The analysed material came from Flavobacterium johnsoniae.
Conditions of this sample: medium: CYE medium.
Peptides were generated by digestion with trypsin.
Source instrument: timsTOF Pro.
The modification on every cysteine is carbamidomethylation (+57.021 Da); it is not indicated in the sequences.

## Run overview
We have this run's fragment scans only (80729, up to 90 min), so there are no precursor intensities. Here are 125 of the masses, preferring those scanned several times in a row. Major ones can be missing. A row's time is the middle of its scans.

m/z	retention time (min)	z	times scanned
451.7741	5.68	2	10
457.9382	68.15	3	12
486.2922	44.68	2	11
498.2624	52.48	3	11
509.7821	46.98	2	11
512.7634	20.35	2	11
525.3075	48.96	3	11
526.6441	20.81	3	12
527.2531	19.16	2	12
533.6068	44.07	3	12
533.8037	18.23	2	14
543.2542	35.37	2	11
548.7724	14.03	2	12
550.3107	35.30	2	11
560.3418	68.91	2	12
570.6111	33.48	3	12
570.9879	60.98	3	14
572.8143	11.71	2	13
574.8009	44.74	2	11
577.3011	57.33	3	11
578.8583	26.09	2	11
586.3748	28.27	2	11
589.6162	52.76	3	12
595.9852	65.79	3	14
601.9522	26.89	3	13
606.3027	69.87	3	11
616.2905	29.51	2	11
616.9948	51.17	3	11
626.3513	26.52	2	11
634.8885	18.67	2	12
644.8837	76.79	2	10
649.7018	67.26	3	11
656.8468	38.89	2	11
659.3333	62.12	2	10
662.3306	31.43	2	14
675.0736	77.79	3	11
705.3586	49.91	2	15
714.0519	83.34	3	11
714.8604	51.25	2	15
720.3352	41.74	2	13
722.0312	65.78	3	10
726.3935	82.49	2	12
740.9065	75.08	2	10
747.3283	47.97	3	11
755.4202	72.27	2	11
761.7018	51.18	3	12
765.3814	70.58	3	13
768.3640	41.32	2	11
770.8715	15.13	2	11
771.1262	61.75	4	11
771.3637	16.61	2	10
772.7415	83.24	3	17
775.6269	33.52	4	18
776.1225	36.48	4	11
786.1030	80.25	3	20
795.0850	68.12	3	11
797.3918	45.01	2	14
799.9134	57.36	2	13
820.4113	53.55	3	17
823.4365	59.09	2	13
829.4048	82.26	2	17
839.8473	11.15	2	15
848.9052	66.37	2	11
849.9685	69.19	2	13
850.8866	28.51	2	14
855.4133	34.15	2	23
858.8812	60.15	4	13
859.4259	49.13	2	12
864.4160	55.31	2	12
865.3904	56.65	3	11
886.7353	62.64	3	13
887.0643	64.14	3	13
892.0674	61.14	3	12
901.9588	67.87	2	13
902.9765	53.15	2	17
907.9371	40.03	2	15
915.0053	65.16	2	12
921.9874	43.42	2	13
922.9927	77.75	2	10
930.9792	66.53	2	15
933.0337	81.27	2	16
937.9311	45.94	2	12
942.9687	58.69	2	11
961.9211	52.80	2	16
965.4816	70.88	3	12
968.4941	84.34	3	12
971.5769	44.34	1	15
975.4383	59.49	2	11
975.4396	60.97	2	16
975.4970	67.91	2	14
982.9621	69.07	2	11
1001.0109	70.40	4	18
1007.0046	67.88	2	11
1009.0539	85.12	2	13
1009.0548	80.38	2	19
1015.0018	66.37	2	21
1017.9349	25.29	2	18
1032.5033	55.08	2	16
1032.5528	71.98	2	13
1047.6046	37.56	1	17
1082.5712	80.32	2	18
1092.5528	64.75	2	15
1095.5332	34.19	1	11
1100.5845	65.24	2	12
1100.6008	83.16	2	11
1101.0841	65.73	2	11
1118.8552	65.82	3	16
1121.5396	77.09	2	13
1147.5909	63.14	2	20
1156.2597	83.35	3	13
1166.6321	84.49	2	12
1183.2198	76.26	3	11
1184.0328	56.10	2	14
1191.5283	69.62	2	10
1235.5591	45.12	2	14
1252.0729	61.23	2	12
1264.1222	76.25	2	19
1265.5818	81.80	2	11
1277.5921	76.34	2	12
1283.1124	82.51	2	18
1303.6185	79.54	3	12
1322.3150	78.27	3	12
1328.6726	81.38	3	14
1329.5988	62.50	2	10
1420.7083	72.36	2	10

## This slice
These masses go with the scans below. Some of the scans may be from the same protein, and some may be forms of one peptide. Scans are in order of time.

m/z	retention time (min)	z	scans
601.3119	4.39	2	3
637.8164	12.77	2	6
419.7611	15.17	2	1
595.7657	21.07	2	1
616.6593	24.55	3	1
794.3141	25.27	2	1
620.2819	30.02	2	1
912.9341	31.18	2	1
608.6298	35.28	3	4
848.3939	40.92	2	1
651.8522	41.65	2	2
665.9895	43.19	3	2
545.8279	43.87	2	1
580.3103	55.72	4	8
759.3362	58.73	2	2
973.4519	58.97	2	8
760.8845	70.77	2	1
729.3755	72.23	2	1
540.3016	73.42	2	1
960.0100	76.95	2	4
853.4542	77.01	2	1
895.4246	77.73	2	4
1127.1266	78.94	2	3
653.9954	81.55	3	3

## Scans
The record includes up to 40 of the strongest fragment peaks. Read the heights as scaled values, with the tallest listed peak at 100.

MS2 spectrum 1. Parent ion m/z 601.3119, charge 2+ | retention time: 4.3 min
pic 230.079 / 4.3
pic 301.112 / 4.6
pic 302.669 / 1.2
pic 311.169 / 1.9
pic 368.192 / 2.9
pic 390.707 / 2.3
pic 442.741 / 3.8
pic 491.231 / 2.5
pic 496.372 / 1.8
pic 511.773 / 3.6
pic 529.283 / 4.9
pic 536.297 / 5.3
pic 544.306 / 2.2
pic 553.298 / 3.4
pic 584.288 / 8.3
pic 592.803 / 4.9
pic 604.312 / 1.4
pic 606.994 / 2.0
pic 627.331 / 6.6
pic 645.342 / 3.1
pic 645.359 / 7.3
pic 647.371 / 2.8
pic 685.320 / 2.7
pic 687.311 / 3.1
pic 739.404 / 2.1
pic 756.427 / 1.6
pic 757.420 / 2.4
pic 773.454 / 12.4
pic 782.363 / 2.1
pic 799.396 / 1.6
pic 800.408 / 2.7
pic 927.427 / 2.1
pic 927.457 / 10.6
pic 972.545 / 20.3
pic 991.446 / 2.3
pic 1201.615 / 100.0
Rank 1: DNAQKELQQK
ID confidence: very high
From: Periplasmic chaperone for outer membrane proteins Skp (SAMN05444388_101224, A0A1M5G2K7)
Labelled peaks: 1201.62 is prec | 972.55 is y8 | 773.45 is y6 | 927.46 is b8 | 645.36 is y5 | 592.80 is prec-17^2+ | 301.11 is b3 | 230.08 is b2 | 782.36 is b7-17 | 799.40 is b7 | 756.43 is y6-17

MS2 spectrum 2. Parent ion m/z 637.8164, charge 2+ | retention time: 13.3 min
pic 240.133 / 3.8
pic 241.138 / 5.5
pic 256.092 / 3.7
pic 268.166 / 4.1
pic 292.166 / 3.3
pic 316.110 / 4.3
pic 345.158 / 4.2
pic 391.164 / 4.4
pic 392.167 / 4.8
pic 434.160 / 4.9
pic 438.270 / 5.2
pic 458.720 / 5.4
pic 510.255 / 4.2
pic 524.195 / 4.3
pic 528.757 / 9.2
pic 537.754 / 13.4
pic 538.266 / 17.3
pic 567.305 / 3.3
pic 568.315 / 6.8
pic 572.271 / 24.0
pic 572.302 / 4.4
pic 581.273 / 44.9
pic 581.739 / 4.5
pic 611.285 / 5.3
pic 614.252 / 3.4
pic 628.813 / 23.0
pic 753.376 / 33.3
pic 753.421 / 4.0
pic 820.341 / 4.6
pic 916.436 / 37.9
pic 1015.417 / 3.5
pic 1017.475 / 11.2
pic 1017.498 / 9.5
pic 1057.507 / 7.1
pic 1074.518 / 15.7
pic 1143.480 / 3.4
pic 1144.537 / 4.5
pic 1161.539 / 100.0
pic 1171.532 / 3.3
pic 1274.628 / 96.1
Rank 1: LSGTYDAEYKK
ID confidence: very high
From: Periplasmic chaperone for outer membrane proteins Skp (SAMN05444388_101224, A0A1M5G2K7)
Labelled peaks: 1161.54 is y10 | 1274.63 is prec | 581.27 is y10^2+ | 916.44 is y7 | 753.38 is y6 | 572.27 is y10-18^2+ | 628.81 is prec-18^2+ | 1074.52 is y9 | 537.75 is y9^2+ | 1017.50 is y8 | 528.76 is y9-18^2+ | 458.72 is y7^2+ | 438.27 is y3 | 316.11 is int(DAE) | 240.13 is b3-18 | 292.17 is int(YK) | 567.31 is y4

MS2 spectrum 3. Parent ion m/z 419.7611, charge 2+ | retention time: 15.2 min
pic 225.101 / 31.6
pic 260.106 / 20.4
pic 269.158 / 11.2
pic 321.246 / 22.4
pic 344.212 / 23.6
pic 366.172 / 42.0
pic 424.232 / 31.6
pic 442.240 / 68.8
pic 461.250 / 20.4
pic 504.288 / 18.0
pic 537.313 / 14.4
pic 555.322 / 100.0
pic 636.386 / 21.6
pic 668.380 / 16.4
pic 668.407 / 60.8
Rank 1: GLIIHSAK
ID confidence: high
From: Peptidase S8/S53 domain-containing protein (Fjoh_3058, A5FFE9)
Labelled peaks: 555.32 is y5 | 442.24 is y4 | 668.41 is y6 | 424.23 is y4-18 | 537.31 is y5-18 | 269.16 is y5-18^2+

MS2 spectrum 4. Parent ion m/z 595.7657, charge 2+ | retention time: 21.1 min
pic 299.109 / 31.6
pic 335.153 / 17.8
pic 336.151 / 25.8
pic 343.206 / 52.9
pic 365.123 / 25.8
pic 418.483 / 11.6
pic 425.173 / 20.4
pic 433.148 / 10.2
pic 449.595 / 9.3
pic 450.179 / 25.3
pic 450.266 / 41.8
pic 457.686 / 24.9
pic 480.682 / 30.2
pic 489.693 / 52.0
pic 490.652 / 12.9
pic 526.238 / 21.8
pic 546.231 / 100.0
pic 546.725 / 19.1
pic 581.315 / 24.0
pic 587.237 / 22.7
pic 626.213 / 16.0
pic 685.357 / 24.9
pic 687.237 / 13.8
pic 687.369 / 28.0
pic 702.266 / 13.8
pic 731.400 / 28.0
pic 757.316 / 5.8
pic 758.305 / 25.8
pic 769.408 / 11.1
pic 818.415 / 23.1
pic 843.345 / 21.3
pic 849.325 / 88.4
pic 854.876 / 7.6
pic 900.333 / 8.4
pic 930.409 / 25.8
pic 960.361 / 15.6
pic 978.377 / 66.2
Rank 1: VIEFDHDCR
ID confidence: very high
From: Succinate dehydrogenase / fumarate reductase iron-sulfur subunit (SAMN05444388_104259, A0A1M6UT79)
Labelled peaks: 546.23 is y8^2+ | 849.33 is y6 | 978.38 is y7 | 489.69 is y7^2+ | 480.68 is y7-18^2+ | 450.18 is y3 | 587.24 is y4 | 425.17 is y6^2+ | 335.15 is y2 | 960.36 is y7-18 | 702.27 is y5 | 433.15 is y3-17

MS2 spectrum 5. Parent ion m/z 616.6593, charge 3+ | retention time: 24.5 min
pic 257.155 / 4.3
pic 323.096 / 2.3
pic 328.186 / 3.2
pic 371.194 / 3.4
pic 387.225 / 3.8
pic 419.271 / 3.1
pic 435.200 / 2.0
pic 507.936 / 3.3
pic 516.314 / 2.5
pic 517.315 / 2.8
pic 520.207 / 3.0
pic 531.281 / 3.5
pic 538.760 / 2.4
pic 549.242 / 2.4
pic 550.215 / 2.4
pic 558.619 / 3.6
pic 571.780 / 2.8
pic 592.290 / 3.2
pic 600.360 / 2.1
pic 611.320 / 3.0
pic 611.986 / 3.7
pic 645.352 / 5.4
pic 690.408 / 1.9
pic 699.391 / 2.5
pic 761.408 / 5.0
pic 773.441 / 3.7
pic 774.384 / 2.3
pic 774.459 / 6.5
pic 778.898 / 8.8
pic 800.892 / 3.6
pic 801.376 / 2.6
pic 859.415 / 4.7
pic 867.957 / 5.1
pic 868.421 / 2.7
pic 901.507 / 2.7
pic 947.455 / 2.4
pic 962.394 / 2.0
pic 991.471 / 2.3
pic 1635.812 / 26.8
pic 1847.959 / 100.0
Compared with scan 1, this peptide measures about 646.35 Da heavier. Recurring here: that scan's y5 and y6. Moved by the same mass: scan 1's b3 to 947.46 (b8 here).
Rank 1: IVDYRDNAQKELQQK
ID confidence: very high
From: Periplasmic chaperone for outer membrane proteins Skp (SAMN05444388_101224, A0A1M5G2K7)
Labelled peaks: 1847.96 is prec | 1635.81 is y13 | 778.90 is b13-17^2+ | 645.35 is y5 | 867.96 is y14^2+ | 859.42 is y14-17^2+ | 387.23 is y6^2+ | 773.44 is y6 | 371.19 is int(ELQ) | 328.19 is b3 | 901.51 is y7 | 516.31 is y4 | 549.24 is int(YRDN) | 947.46 is b8 | 435.20 is int(DYR)

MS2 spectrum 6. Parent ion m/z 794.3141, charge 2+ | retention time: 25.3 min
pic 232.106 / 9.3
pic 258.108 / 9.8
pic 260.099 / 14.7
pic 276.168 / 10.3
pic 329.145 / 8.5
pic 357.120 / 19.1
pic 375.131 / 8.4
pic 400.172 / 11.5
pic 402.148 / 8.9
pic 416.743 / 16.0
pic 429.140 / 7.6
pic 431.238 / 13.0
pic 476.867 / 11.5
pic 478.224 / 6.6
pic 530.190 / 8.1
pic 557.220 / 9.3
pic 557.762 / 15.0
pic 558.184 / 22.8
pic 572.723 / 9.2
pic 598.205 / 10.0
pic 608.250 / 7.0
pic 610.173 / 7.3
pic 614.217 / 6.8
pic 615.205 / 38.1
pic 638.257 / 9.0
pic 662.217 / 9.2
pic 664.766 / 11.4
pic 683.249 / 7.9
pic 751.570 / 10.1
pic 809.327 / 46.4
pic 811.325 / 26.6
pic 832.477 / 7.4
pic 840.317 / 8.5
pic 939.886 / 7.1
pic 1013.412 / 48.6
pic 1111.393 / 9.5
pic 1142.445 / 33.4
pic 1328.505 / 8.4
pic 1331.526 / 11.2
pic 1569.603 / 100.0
Rank 1: QMDAEGFGNCSDTR
ID confidence: very high
From: Succinate dehydrogenase / fumarate reductase iron-sulfur subunit (SAMN05444388_104259, A0A1M6UT79)
Labelled peaks: 1013.41 is y9 | 809.33 is y7 | 615.21 is b6-17 | 1142.45 is y10 | 558.18 is b5-17 | 357.12 is b3-18 | 664.77 is y12^2+ | 276.17 is y2 | 258.11 is int(AEG) | 638.26 is y5 | 375.13 is b3 | 1328.51 is y12 | 429.14 is b4-17 | 614.22 is b6-18 | 478.22 is y4

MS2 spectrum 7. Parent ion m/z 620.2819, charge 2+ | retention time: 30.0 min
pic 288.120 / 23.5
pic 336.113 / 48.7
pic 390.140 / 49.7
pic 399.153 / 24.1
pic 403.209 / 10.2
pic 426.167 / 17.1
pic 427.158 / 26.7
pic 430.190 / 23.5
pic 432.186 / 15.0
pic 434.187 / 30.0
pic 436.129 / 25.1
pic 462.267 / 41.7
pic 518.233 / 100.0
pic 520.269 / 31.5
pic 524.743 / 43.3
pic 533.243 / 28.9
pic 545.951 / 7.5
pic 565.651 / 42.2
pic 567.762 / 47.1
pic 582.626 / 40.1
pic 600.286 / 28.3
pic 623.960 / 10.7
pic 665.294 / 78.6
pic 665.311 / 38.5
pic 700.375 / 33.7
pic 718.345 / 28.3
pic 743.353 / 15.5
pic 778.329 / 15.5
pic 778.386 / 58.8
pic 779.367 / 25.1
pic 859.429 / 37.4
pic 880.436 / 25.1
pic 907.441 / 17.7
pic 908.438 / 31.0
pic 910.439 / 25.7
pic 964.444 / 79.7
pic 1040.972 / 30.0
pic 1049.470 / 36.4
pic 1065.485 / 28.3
Rank 1: SSTGELFGNGDR
ID confidence: very high
From: Kdo domain containing protein (SAMN05444388_105263, A0A1M5P7I4)
Labelled peaks: 518.23 is y5 | 964.44 is y9 | 665.29 is y6 | 778.39 is y7 | 567.76 is y11-18^2+ | 524.74 is y10-17^2+ | 533.24 is y10^2+ | 1065.49 is y10 | 779.37 is b8 | 288.12 is int(TGE) | 907.44 is y8

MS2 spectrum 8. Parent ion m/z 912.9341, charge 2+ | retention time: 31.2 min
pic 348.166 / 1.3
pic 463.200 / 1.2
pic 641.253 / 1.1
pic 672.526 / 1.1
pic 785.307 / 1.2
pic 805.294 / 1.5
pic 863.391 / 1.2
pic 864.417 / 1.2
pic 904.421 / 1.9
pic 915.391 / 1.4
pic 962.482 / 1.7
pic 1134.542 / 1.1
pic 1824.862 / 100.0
Rank 1: none found

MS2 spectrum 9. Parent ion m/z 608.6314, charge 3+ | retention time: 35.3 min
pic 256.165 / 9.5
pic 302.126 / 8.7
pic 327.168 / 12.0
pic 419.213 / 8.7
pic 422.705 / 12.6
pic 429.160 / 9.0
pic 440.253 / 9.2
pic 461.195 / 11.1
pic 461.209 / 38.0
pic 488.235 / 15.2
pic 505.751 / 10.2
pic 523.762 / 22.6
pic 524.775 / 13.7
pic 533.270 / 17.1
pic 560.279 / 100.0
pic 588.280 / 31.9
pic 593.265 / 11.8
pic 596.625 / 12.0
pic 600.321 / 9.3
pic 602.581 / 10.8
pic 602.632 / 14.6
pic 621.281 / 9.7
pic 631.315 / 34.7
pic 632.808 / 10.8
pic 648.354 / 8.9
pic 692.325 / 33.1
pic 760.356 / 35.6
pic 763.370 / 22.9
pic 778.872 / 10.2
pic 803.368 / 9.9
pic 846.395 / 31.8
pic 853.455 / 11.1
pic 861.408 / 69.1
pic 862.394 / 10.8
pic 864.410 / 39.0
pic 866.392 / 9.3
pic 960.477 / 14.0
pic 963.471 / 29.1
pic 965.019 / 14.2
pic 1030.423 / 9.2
Rank 1: KYEAEAATVTEAVNGDR
ID confidence: very high
From: Periplasmic chaperone for outer membrane proteins Skp (SAMN05444388_101224, A0A1M5G2K7)
Labelled peaks: 560.28 is y5 | 861.41 is y8 | 864.41 is b8 | 461.21 is y4 | 760.36 is y7 | 631.32 is y6 | 692.33 is b6 | 588.28 is b11-18^2+ | 846.40 is b8-18 | 963.47 is b9 | 763.37 is b7 | 523.76 is b10-18^2+ | 602.63 is prec-18^3+ | 960.48 is y9 | 632.81 is b12^2+ | 621.28 is b5

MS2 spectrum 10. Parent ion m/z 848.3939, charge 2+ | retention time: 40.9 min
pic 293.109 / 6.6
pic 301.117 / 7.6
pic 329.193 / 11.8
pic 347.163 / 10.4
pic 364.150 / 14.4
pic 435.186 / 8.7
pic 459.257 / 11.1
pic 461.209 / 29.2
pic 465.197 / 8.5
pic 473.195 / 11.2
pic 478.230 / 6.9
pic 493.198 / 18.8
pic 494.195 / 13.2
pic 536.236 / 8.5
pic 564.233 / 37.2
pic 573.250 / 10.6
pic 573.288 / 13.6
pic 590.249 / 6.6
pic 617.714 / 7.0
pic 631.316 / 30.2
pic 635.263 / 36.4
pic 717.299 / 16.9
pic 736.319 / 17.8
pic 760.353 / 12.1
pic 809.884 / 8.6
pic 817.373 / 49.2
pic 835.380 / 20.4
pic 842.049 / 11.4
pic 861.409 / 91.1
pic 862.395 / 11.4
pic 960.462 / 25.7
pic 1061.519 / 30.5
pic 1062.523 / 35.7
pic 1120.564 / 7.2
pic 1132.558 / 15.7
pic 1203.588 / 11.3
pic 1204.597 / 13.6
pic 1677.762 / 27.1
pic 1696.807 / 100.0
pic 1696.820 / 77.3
Against scan 9, the neutral mass is about 128.10 Da lighter. The peaks in common include scan 9's y4, y6, y7, y8 and y9. Moved by the same mass: that scan's b6 to 564.23 (b5 here), b7 to 635.26 (b6 here), b8 to 736.32 (b7 here), b9 to 835.38 (b8 here).
Rank 1: YEAEAATVTEAVNGDR
ID confidence: very high
From: Periplasmic chaperone for outer membrane proteins Skp (SAMN05444388_101224, A0A1M5G2K7)
Labelled peaks: 861.41 is y8 | 817.37 is b8-18 | 564.23 is b5 | 635.26 is b6 | 1062.52 is y10 isotope | 1061.52 is y10 | 631.32 is y6 | 461.21 is y4 | 960.46 is y9 | 835.38 is b8 | 493.20 is b4 | 736.32 is b7 | 1132.56 is y11 | 364.15 is b3 | 1204.60 is y12 isotope | 760.35 is y7 | 1203.59 is y12 | 347.16 is y3 | 465.20 is a4 | 536.24 is a5 | 293.11 is b2

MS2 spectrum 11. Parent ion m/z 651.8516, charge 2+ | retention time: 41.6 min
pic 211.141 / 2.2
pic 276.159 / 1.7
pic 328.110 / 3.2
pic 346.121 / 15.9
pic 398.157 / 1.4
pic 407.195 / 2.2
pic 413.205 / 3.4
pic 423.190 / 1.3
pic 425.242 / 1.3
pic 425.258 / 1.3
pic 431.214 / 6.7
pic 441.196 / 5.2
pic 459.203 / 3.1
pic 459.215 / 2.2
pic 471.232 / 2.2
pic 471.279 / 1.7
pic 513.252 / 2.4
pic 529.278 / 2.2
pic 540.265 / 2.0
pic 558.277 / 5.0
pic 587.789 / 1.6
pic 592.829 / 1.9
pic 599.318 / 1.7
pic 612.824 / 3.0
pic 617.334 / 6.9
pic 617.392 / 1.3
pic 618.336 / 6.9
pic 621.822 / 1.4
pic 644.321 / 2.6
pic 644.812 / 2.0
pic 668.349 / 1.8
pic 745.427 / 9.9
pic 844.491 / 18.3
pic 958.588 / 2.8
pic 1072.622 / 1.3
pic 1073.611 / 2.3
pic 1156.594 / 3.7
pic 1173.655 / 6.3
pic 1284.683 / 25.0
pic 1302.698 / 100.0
Rank 1: ETDIVKPLMEK
ID confidence: very high
From: Periplasmic chaperone for outer membrane proteins Skp (SAMN05444388_101224, A0A1M5G2K7)
Labelled peaks: 1302.70 is prec | 844.49 is y7 | 346.12 is b3 | 745.43 is y6 | 617.33 is y5 | 431.21 is a4 | 1173.66 is y10 | 441.20 is b4-18 | 558.28 is b5 | 1156.59 is b10 | 328.11 is b3-18 | 459.20 is b4 | 407.20 is y3 | 540.27 is b5-18 | 668.35 is b6-18 | 276.16 is y2 | 599.32 is y5-18 | 1072.62 is y9

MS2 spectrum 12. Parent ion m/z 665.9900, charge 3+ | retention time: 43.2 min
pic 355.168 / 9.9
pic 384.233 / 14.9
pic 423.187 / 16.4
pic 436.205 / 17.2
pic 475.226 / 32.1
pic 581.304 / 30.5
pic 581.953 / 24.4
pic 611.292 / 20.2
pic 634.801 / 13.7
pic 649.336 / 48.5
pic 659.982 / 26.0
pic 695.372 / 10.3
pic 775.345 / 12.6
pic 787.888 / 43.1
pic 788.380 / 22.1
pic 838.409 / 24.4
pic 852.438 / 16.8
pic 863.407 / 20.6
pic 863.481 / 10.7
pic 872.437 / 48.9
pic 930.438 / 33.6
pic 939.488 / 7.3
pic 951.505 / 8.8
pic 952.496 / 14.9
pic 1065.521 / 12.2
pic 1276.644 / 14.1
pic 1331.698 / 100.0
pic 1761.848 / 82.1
Rank 1: SFSTSGGVAHNVGTSFSTPR
ID confidence: moderate
From: Peptidase S8/S53 domain-containing protein (Fjoh_3058, A5FFE9), if the peptide is right
Labelled peaks: 1761.85 is y18 | 872.44 is y18-18^2+ | 659.98 is prec-18^3+ | 852.44 is y8 | 423.19 is b4 | 1065.52 is y10 | 951.51 is y9

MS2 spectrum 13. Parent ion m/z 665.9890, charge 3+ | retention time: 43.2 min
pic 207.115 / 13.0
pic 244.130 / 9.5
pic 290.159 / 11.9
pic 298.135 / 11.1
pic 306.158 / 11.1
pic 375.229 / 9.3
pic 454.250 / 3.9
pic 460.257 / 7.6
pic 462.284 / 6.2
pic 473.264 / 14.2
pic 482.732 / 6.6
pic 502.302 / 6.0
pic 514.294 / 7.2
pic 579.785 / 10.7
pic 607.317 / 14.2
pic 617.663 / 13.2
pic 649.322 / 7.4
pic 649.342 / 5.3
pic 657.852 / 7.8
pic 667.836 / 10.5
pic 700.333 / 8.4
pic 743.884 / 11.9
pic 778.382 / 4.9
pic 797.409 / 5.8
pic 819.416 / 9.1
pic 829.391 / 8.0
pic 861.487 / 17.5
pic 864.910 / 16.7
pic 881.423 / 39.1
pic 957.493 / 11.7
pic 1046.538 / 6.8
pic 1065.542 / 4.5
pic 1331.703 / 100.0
Rank 1: SFSTSGGVAHNVGTSFSTPR
ID confidence: high
From: Peptidase S8/S53 domain-containing protein (Fjoh_3058, A5FFE9)
Labelled peaks: 881.42 is y18^2+ | 607.32 is y5 | 207.12 is a2 | 743.88 is y15^2+ | 829.39 is y17-17^2+ | 460.26 is y4 | 778.38 is y7-17 | 1065.54 is y10

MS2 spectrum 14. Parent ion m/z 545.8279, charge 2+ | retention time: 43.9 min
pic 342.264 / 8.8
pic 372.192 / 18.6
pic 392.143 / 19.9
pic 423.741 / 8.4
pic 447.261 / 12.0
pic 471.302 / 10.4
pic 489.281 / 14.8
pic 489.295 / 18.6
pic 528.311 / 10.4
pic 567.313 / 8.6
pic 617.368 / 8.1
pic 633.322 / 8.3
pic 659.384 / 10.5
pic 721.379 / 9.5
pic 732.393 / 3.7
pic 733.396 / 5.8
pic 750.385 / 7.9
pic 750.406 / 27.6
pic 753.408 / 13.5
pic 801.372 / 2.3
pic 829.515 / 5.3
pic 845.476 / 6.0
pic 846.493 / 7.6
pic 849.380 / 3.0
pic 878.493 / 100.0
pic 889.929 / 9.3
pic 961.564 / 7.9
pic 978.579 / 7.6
Rank 1: IVKEFDLVK
ID confidence: very high
From: arginine deiminase (Fjoh_0366, A5FN10)
Labelled peaks: 878.49 is y7 | 750.41 is y6 | 392.14 is int(EFD) | 489.28 is y8^2+ | 617.37 is b5 | 845.48 is b7 | 732.39 is b6

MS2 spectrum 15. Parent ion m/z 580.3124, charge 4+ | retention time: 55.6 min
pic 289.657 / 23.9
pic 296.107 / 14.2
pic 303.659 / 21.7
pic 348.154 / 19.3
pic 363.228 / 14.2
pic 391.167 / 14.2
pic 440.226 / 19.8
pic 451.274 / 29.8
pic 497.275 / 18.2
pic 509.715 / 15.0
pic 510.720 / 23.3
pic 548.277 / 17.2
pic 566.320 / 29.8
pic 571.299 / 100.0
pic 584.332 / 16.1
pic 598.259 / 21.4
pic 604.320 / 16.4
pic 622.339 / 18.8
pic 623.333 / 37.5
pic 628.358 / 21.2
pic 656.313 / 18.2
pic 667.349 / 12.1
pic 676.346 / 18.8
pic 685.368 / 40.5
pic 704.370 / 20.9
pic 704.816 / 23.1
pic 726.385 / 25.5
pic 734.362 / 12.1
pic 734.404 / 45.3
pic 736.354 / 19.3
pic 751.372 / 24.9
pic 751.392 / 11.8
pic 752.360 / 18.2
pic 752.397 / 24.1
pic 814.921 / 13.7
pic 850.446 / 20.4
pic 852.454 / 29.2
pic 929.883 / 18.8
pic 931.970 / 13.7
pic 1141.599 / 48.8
Rank 1: no reliable match

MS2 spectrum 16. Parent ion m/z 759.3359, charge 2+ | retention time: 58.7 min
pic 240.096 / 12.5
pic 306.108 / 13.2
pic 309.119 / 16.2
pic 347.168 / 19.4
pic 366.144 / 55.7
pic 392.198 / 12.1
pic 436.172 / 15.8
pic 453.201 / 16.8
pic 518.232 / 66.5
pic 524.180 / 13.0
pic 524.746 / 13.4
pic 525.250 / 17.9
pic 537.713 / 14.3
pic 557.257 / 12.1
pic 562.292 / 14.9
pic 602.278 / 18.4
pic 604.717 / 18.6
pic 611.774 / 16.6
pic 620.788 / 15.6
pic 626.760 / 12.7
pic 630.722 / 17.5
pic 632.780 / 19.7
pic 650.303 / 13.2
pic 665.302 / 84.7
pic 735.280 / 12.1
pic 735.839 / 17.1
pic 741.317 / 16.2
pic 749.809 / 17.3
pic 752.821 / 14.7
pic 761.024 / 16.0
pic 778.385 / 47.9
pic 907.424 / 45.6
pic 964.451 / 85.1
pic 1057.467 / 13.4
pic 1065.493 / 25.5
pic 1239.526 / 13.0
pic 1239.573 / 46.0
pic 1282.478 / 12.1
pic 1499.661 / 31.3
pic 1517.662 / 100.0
Compared with scan 7, the neutral mass is about 278.11 Da heavier. The peaks in common include that scan's y5, y6, y7, y8, y9 and y10. Shifted by that mass: that scan's b8 to 1057.47 (b10 here).
Rank 1: MFSSTGELFGNGDR
ID confidence: very high
From: Kdo domain containing protein (SAMN05444388_105263, A0A1M5P7I4)
Labelled peaks: 1517.66 is prec | 964.45 is y9 | 665.30 is y6 | 518.23 is y5 | 366.14 is b3 | 778.39 is y7 | 1239.57 is y12 | 907.42 is y8 | 1065.49 is y10 | 347.17 is y3 | 611.77 is y12-17^2+ | 524.75 is y10-17^2+ | 1057.47 is b10

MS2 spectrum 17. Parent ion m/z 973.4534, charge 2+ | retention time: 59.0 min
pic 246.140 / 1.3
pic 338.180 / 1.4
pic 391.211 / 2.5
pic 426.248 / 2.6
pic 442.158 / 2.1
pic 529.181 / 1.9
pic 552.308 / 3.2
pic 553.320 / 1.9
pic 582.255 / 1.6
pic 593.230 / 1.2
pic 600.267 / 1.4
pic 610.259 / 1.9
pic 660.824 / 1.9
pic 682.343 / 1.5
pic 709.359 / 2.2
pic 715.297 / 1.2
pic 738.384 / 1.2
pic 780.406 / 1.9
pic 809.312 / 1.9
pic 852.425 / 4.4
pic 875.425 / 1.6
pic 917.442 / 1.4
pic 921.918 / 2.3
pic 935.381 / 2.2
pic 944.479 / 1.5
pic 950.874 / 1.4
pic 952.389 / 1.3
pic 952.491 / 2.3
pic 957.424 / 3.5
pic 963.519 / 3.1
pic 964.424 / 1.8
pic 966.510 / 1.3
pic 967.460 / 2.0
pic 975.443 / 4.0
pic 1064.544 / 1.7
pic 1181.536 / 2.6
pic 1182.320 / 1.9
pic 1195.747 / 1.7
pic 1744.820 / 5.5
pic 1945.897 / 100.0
Rank 1: DSYYVSEHLNADLTYR
ID confidence: high
From: Kdo domain containing protein (SAMN05444388_105263, A0A1M5P7I4)
Labelled peaks: 1945.90 is prec | 852.43 is y7 | 552.31 is y4 | 709.36 is y12^2+ | 610.26 is b5-18 | 338.18 is y2 | 715.30 is b6 | 738.38 is y6

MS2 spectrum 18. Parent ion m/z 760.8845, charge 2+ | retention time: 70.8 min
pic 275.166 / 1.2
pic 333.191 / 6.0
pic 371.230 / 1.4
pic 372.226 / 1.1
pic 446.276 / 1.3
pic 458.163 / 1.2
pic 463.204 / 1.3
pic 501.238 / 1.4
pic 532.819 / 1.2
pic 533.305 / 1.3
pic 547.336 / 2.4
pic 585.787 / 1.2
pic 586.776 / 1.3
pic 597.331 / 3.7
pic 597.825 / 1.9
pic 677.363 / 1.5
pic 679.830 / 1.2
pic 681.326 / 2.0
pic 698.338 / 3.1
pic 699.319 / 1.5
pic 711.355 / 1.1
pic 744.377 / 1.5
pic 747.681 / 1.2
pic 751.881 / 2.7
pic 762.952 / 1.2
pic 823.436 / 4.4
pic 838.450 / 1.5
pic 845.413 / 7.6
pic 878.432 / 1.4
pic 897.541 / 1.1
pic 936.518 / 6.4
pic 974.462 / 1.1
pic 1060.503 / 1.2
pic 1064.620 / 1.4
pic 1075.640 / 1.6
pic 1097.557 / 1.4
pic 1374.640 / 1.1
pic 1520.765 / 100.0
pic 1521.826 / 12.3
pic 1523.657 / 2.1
Rank 1: (pyro)-ESEEKIFETLWK
ID confidence: moderate
From: Kdo domain containing protein (SAMN05444388_105263, A0A1M5P7I4), if the peptide is right
Labelled peaks: 1520.77 is prec | 845.41 is b7 | 936.52 is y7 | 333.19 is y2 | 823.44 is y6 | 597.33 is y9^2+ | 698.34 is b6 | 751.88 is prec-18^2+ | 1064.62 is y8 | 371.23 is int(EKI) | 446.28 is y3 | 532.82 is y8^2+ | 585.79 is b10-18^2+ | 1374.64 is b11 | 974.46 is b8

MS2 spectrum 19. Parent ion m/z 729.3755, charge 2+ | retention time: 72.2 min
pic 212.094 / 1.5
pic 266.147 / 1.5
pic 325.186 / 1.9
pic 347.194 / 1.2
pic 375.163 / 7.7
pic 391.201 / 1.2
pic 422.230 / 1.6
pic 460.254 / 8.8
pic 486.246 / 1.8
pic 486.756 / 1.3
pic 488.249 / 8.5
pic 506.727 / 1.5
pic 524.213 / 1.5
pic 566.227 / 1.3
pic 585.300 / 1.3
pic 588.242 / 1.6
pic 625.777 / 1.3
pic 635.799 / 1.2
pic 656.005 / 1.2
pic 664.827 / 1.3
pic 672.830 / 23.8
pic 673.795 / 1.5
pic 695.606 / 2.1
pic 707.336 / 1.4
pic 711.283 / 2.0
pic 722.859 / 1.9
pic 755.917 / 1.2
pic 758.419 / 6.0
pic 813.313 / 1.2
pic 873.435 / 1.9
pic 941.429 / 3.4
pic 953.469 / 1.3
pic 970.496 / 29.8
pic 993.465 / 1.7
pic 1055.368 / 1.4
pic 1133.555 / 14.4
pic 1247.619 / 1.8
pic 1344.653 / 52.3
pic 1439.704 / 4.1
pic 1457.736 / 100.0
Rank 1: IPNYPDNENILR
ID confidence: very high
From: Kdo domain containing protein (SAMN05444388_105263, A0A1M5P7I4)
Labelled peaks: 1457.74 is prec | 1344.65 is y11 | 970.50 is y8 | 672.83 is y11^2+ | 1133.56 is y9 | 460.25 is a4 | 488.25 is b4 | 375.16 is int(PNY) | 758.42 is y6 | 325.19 is b3 | 873.44 is y7 | 585.30 is b5 | 953.47 is y8-17

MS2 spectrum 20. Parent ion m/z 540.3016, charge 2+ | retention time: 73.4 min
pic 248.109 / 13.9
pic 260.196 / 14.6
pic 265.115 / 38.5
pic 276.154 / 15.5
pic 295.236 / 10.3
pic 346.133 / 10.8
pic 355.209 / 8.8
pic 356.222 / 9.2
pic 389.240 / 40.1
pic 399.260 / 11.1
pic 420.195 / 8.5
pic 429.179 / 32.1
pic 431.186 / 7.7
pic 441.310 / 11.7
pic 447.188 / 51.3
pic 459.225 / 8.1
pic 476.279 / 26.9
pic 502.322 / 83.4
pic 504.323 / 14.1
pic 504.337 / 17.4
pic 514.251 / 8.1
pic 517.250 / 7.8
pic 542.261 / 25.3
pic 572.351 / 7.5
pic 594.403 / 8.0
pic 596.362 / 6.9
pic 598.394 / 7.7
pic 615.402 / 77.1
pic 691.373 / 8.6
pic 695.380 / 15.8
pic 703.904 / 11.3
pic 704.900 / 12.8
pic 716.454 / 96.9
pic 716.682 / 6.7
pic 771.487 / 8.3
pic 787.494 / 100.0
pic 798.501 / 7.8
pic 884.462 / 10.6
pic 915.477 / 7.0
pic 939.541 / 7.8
Rank 1: EYATILLEK
ID confidence: very high
From: Kdo domain containing protein (SAMN05444388_105263, A0A1M5P7I4)
Labelled peaks: 787.49 is y7 | 716.45 is y6 | 502.32 is y4 | 615.40 is y5 | 447.19 is b4-18 | 389.24 is y3 | 265.12 is a2 | 276.15 is y2 | 441.31 is int(TILL) | 399.26 is int(ATIL) | 691.37 is b6 | 915.48 is b8-18

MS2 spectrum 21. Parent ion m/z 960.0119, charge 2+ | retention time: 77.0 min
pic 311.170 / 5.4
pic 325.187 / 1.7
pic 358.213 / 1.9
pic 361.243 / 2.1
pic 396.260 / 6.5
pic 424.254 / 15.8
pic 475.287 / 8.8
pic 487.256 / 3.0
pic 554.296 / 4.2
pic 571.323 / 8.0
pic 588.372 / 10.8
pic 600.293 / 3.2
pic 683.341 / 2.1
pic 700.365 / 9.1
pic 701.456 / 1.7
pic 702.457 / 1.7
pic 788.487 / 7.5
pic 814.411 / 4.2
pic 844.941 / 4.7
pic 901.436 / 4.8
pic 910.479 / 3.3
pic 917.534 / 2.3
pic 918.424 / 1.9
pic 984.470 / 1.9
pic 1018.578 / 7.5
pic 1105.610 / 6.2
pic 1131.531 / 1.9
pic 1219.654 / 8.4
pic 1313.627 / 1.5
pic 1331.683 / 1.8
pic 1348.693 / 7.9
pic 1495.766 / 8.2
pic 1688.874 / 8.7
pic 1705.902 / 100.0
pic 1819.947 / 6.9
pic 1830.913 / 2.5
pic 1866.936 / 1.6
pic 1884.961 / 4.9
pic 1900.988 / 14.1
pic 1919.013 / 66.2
Rank 1: VNPIFENSTESILNTIK
ID confidence: very high
From: Kdo domain containing protein (SAMN05444388_105263, A0A1M5P7I4)
Labelled peaks: 1705.90 is y15 | 1919.01 is prec | 424.25 is b4 | 588.37 is y5 | 700.37 is b6 | 475.29 is y4 | 1688.87 is y15-17 | 1219.65 is y11 | 1495.77 is y13 | 571.32 is b5 | 1348.69 is y12 | 788.49 is y7 | 1018.58 is y9 | 1819.95 is y16 | 396.26 is a4 | 1105.61 is y10 | 311.17 is b3 | 901.44 is b8 | 844.94 is y15-17^2+ | 814.41 is b7 | 554.30 is b5-17 | 910.48 is y16^2+ | 487.26 is int(PIFE) | 917.53 is y8 | 683.34 is b6-17 | 361.24 is y3 | 358.21 is int(PIF) | 1131.53 is b10 | 984.47 is b9-18 | 1331.68 is y12-17 | 325.19 is int(NPI) | 701.46 is y6 | 1313.63 is b12-18

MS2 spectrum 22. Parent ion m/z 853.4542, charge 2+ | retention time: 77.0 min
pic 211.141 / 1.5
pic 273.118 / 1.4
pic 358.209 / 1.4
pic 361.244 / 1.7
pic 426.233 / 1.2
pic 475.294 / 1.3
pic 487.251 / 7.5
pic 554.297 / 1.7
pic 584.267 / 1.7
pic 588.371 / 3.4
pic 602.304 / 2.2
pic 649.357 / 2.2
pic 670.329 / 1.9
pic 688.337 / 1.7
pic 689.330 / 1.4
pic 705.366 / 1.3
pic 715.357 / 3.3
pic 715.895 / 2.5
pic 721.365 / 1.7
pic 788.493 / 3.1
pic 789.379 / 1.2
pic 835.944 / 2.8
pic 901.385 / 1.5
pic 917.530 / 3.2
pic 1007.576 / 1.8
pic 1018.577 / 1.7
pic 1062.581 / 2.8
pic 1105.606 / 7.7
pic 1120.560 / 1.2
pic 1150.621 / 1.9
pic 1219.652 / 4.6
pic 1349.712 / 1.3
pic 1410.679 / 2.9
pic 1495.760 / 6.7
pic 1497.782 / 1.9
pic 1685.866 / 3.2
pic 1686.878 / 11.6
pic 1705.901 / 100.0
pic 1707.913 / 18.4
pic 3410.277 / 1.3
Relative to scan 21, the neutral mass is about 213.12 Da lighter. Recurring here: scan 21's y4, y5, y7, y8, y9, y10, y11 and y13. Moved by the same mass: scan 21's b4 to 211.14 (b2 here), b5 to 358.21 (b3 here), b6 to 487.25 (b4 here), b8 to 688.34 (b6 here).
Rank 1: PIFENSTESILNTIK
ID confidence: very high
From: Kdo domain containing protein (SAMN05444388_105263, A0A1M5P7I4)
Labelled peaks: 1705.90 is prec | 1105.61 is y10 | 487.25 is b4 | 1495.76 is y13 | 1219.65 is y11 | 588.37 is y5 | 917.53 is y8 | 788.49 is y7 | 670.33 is b6-18 | 361.24 is y3 | 688.34 is b6 | 584.27 is b5-17 | 1018.58 is y9 | 901.39 is b8-17 | 211.14 is b2 | 358.21 is b3 | 475.29 is y4 | 789.38 is b7

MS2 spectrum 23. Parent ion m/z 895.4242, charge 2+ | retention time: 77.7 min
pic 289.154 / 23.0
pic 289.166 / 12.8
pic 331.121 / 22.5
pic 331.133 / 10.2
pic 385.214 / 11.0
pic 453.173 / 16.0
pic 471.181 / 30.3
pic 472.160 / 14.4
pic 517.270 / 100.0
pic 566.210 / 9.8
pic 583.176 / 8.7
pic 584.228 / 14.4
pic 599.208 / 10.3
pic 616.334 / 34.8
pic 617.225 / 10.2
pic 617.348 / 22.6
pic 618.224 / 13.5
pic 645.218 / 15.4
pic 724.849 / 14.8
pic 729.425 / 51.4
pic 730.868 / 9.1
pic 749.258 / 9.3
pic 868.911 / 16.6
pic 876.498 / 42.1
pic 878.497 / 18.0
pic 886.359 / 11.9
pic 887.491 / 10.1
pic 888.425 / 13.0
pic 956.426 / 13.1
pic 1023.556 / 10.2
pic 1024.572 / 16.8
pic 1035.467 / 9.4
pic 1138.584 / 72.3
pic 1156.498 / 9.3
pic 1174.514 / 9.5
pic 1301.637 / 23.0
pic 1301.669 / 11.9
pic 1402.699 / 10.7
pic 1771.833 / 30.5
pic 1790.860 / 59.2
Rank 1: NSEGTYDFFLVDLNR
ID confidence: very high
From: Kdo domain containing protein (SAMN05444388_105263, A0A1M5P7I4)
Labelled peaks: 517.27 is y4 | 1138.58 is y9 | 729.43 is y6 | 876.50 is y7 | 616.33 is y5 | 471.18 is b5-18 | 1301.64 is y10 | 331.12 is b3 | 472.16 is b5-17 | 289.17 is y2 | 385.21 is y3-17 | 1402.70 is y11 | 1023.56 is y8 | 1174.51 is b10 | 1156.50 is b10-18

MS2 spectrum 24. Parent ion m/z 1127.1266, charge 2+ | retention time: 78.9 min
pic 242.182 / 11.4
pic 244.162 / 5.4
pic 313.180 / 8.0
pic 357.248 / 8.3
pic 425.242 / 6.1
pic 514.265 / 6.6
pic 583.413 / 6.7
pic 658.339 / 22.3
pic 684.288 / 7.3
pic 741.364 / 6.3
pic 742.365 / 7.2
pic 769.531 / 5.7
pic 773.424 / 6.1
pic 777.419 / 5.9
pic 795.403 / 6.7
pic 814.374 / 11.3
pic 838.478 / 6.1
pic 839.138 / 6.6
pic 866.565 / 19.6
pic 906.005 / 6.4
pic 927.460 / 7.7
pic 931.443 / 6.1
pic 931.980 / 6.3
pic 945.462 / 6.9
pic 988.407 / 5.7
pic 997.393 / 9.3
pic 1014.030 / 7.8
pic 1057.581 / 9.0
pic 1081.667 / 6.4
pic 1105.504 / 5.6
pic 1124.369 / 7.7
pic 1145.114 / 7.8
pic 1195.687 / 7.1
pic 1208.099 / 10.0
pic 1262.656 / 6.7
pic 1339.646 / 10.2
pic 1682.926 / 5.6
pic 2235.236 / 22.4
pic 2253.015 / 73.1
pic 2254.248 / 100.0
Rank 1: LIESQSTWLNNTPSVLILKP
ID confidence: very high
From: Transporter, CPA2 family (SAMN05444388_11199, A0A1M5TER6)
Labelled peaks: 658.34 is b6 | 866.57 is y8 | 357.25 is y3 | 1014.03 is y18^2+ | 927.46 is b8-18 | 742.37 is b7-17 | 1195.69 is y11 | 945.46 is b8 | 583.41 is y5 | 906.01 is y16^2+ | 1081.67 is y10 | 741.36 is b7-18 | 425.24 is b4-18 | 769.53 is y7 | 1682.93 is y15 | 244.16 is y2

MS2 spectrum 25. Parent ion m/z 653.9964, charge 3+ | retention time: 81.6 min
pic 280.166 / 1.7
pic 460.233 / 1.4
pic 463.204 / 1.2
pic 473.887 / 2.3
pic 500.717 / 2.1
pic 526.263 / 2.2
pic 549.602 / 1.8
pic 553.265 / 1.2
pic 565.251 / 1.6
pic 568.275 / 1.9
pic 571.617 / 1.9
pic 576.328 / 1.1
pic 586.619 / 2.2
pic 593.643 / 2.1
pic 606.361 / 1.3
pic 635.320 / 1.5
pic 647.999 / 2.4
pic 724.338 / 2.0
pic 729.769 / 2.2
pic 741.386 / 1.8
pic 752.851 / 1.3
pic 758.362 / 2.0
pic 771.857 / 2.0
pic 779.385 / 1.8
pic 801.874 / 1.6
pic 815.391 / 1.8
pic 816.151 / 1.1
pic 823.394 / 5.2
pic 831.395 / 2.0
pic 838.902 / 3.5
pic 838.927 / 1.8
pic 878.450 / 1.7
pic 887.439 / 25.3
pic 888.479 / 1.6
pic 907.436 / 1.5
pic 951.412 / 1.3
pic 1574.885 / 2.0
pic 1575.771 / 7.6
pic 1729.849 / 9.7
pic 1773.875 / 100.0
Rank 1: none found

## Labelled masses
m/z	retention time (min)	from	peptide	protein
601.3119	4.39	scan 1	DNAQKELQQK	Periplasmic chaperone for outer membrane proteins Skp (A0A1M5G2K7)
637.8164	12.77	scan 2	LSGTYDAEYKK	Periplasmic chaperone for outer membrane proteins Skp (A0A1M5G2K7)
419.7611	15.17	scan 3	GLIIHSAK	Peptidase S8/S53 domain-containing protein (A5FFE9)
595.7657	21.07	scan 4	VIEFDHDCR	Succinate dehydrogenase / fumarate reductase iron-sulfur subunit (A0A1M6UT79)
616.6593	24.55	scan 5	IVDYRDNAQKELQQK	Periplasmic chaperone for outer membrane proteins Skp (A0A1M5G2K7)
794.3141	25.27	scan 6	QMDAEGFGNCSDTR	Succinate dehydrogenase / fumarate reductase iron-sulfur subunit (A0A1M6UT79)
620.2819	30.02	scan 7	SSTGELFGNGDR	Kdo domain containing protein (A0A1M5P7I4)
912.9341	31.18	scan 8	unassigned	-
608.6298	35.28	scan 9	KYEAEAATVTEAVNGDR	Periplasmic chaperone for outer membrane proteins Skp (A0A1M5G2K7)
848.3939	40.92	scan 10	YEAEAATVTEAVNGDR	Periplasmic chaperone for outer membrane proteins Skp (A0A1M5G2K7)
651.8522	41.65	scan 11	ETDIVKPLMEK	Periplasmic chaperone for outer membrane proteins Skp (A0A1M5G2K7)
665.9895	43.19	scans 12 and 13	SFSTSGGVAHNVGTSFSTPR	Peptidase S8/S53 domain-containing protein (A5FFE9)
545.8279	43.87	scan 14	IVKEFDLVK	arginine deiminase (A5FN10)
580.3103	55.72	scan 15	unassigned	-
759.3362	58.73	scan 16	MFSSTGELFGNGDR	Kdo domain containing protein (A0A1M5P7I4)
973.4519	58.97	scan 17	DSYYVSEHLNADLTYR	Kdo domain containing protein (A0A1M5P7I4)
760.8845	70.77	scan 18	(pyro)-ESEEKIFETLWK (uncertain)	Kdo domain containing protein (A0A1M5P7I4), if the peptide is right
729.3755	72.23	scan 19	IPNYPDNENILR	Kdo domain containing protein (A0A1M5P7I4)
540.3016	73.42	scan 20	EYATILLEK	Kdo domain containing protein (A0A1M5P7I4)
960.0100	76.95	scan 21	VNPIFENSTESILNTIK	Kdo domain containing protein (A0A1M5P7I4)
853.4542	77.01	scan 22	PIFENSTESILNTIK	Kdo domain containing protein (A0A1M5P7I4)
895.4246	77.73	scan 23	NSEGTYDFFLVDLNR	Kdo domain containing protein (A0A1M5P7I4)
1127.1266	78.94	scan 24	LIESQSTWLNNTPSVLILKP	Transporter, CPA2 family (A0A1M5TER6)
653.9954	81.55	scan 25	unassigned	-

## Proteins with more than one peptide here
- Scans 1, 2, 5, 9, 10 and 11: 6 peptides of Periplasmic chaperone for outer membrane proteins Skp (SAMN05444388_101224, A0A1M5G2K7). These scans cover residues 53-63, 74-90 and 101-126 of its 167 residues.
- Scans 3 and 13: 2 peptides of Peptidase S8/S53 domain-containing protein (Fjoh_3058, A5FFE9). These scans cover residues 482-501 and 524-531 of its 790 residues. Scan 12 may belong here too.
- Scans 4 and 6: 2 peptides of Succinate dehydrogenase / fumarate reductase iron-sulfur subunit (SAMN05444388_104259, A0A1M6UT79). These scans cover residues 51-59 and 205-218 of its 248 residues.
- Scans 7, 16, 17, 19, 20, 21, 22 and 23: 8 peptides of Kdo domain containing protein (SAMN05444388_105263, A0A1M5P7I4). These scans cover residues 5-35, 77-85, 106-121, 126-137 and 166-180 of its 255 residues. Scan 18 may belong here too.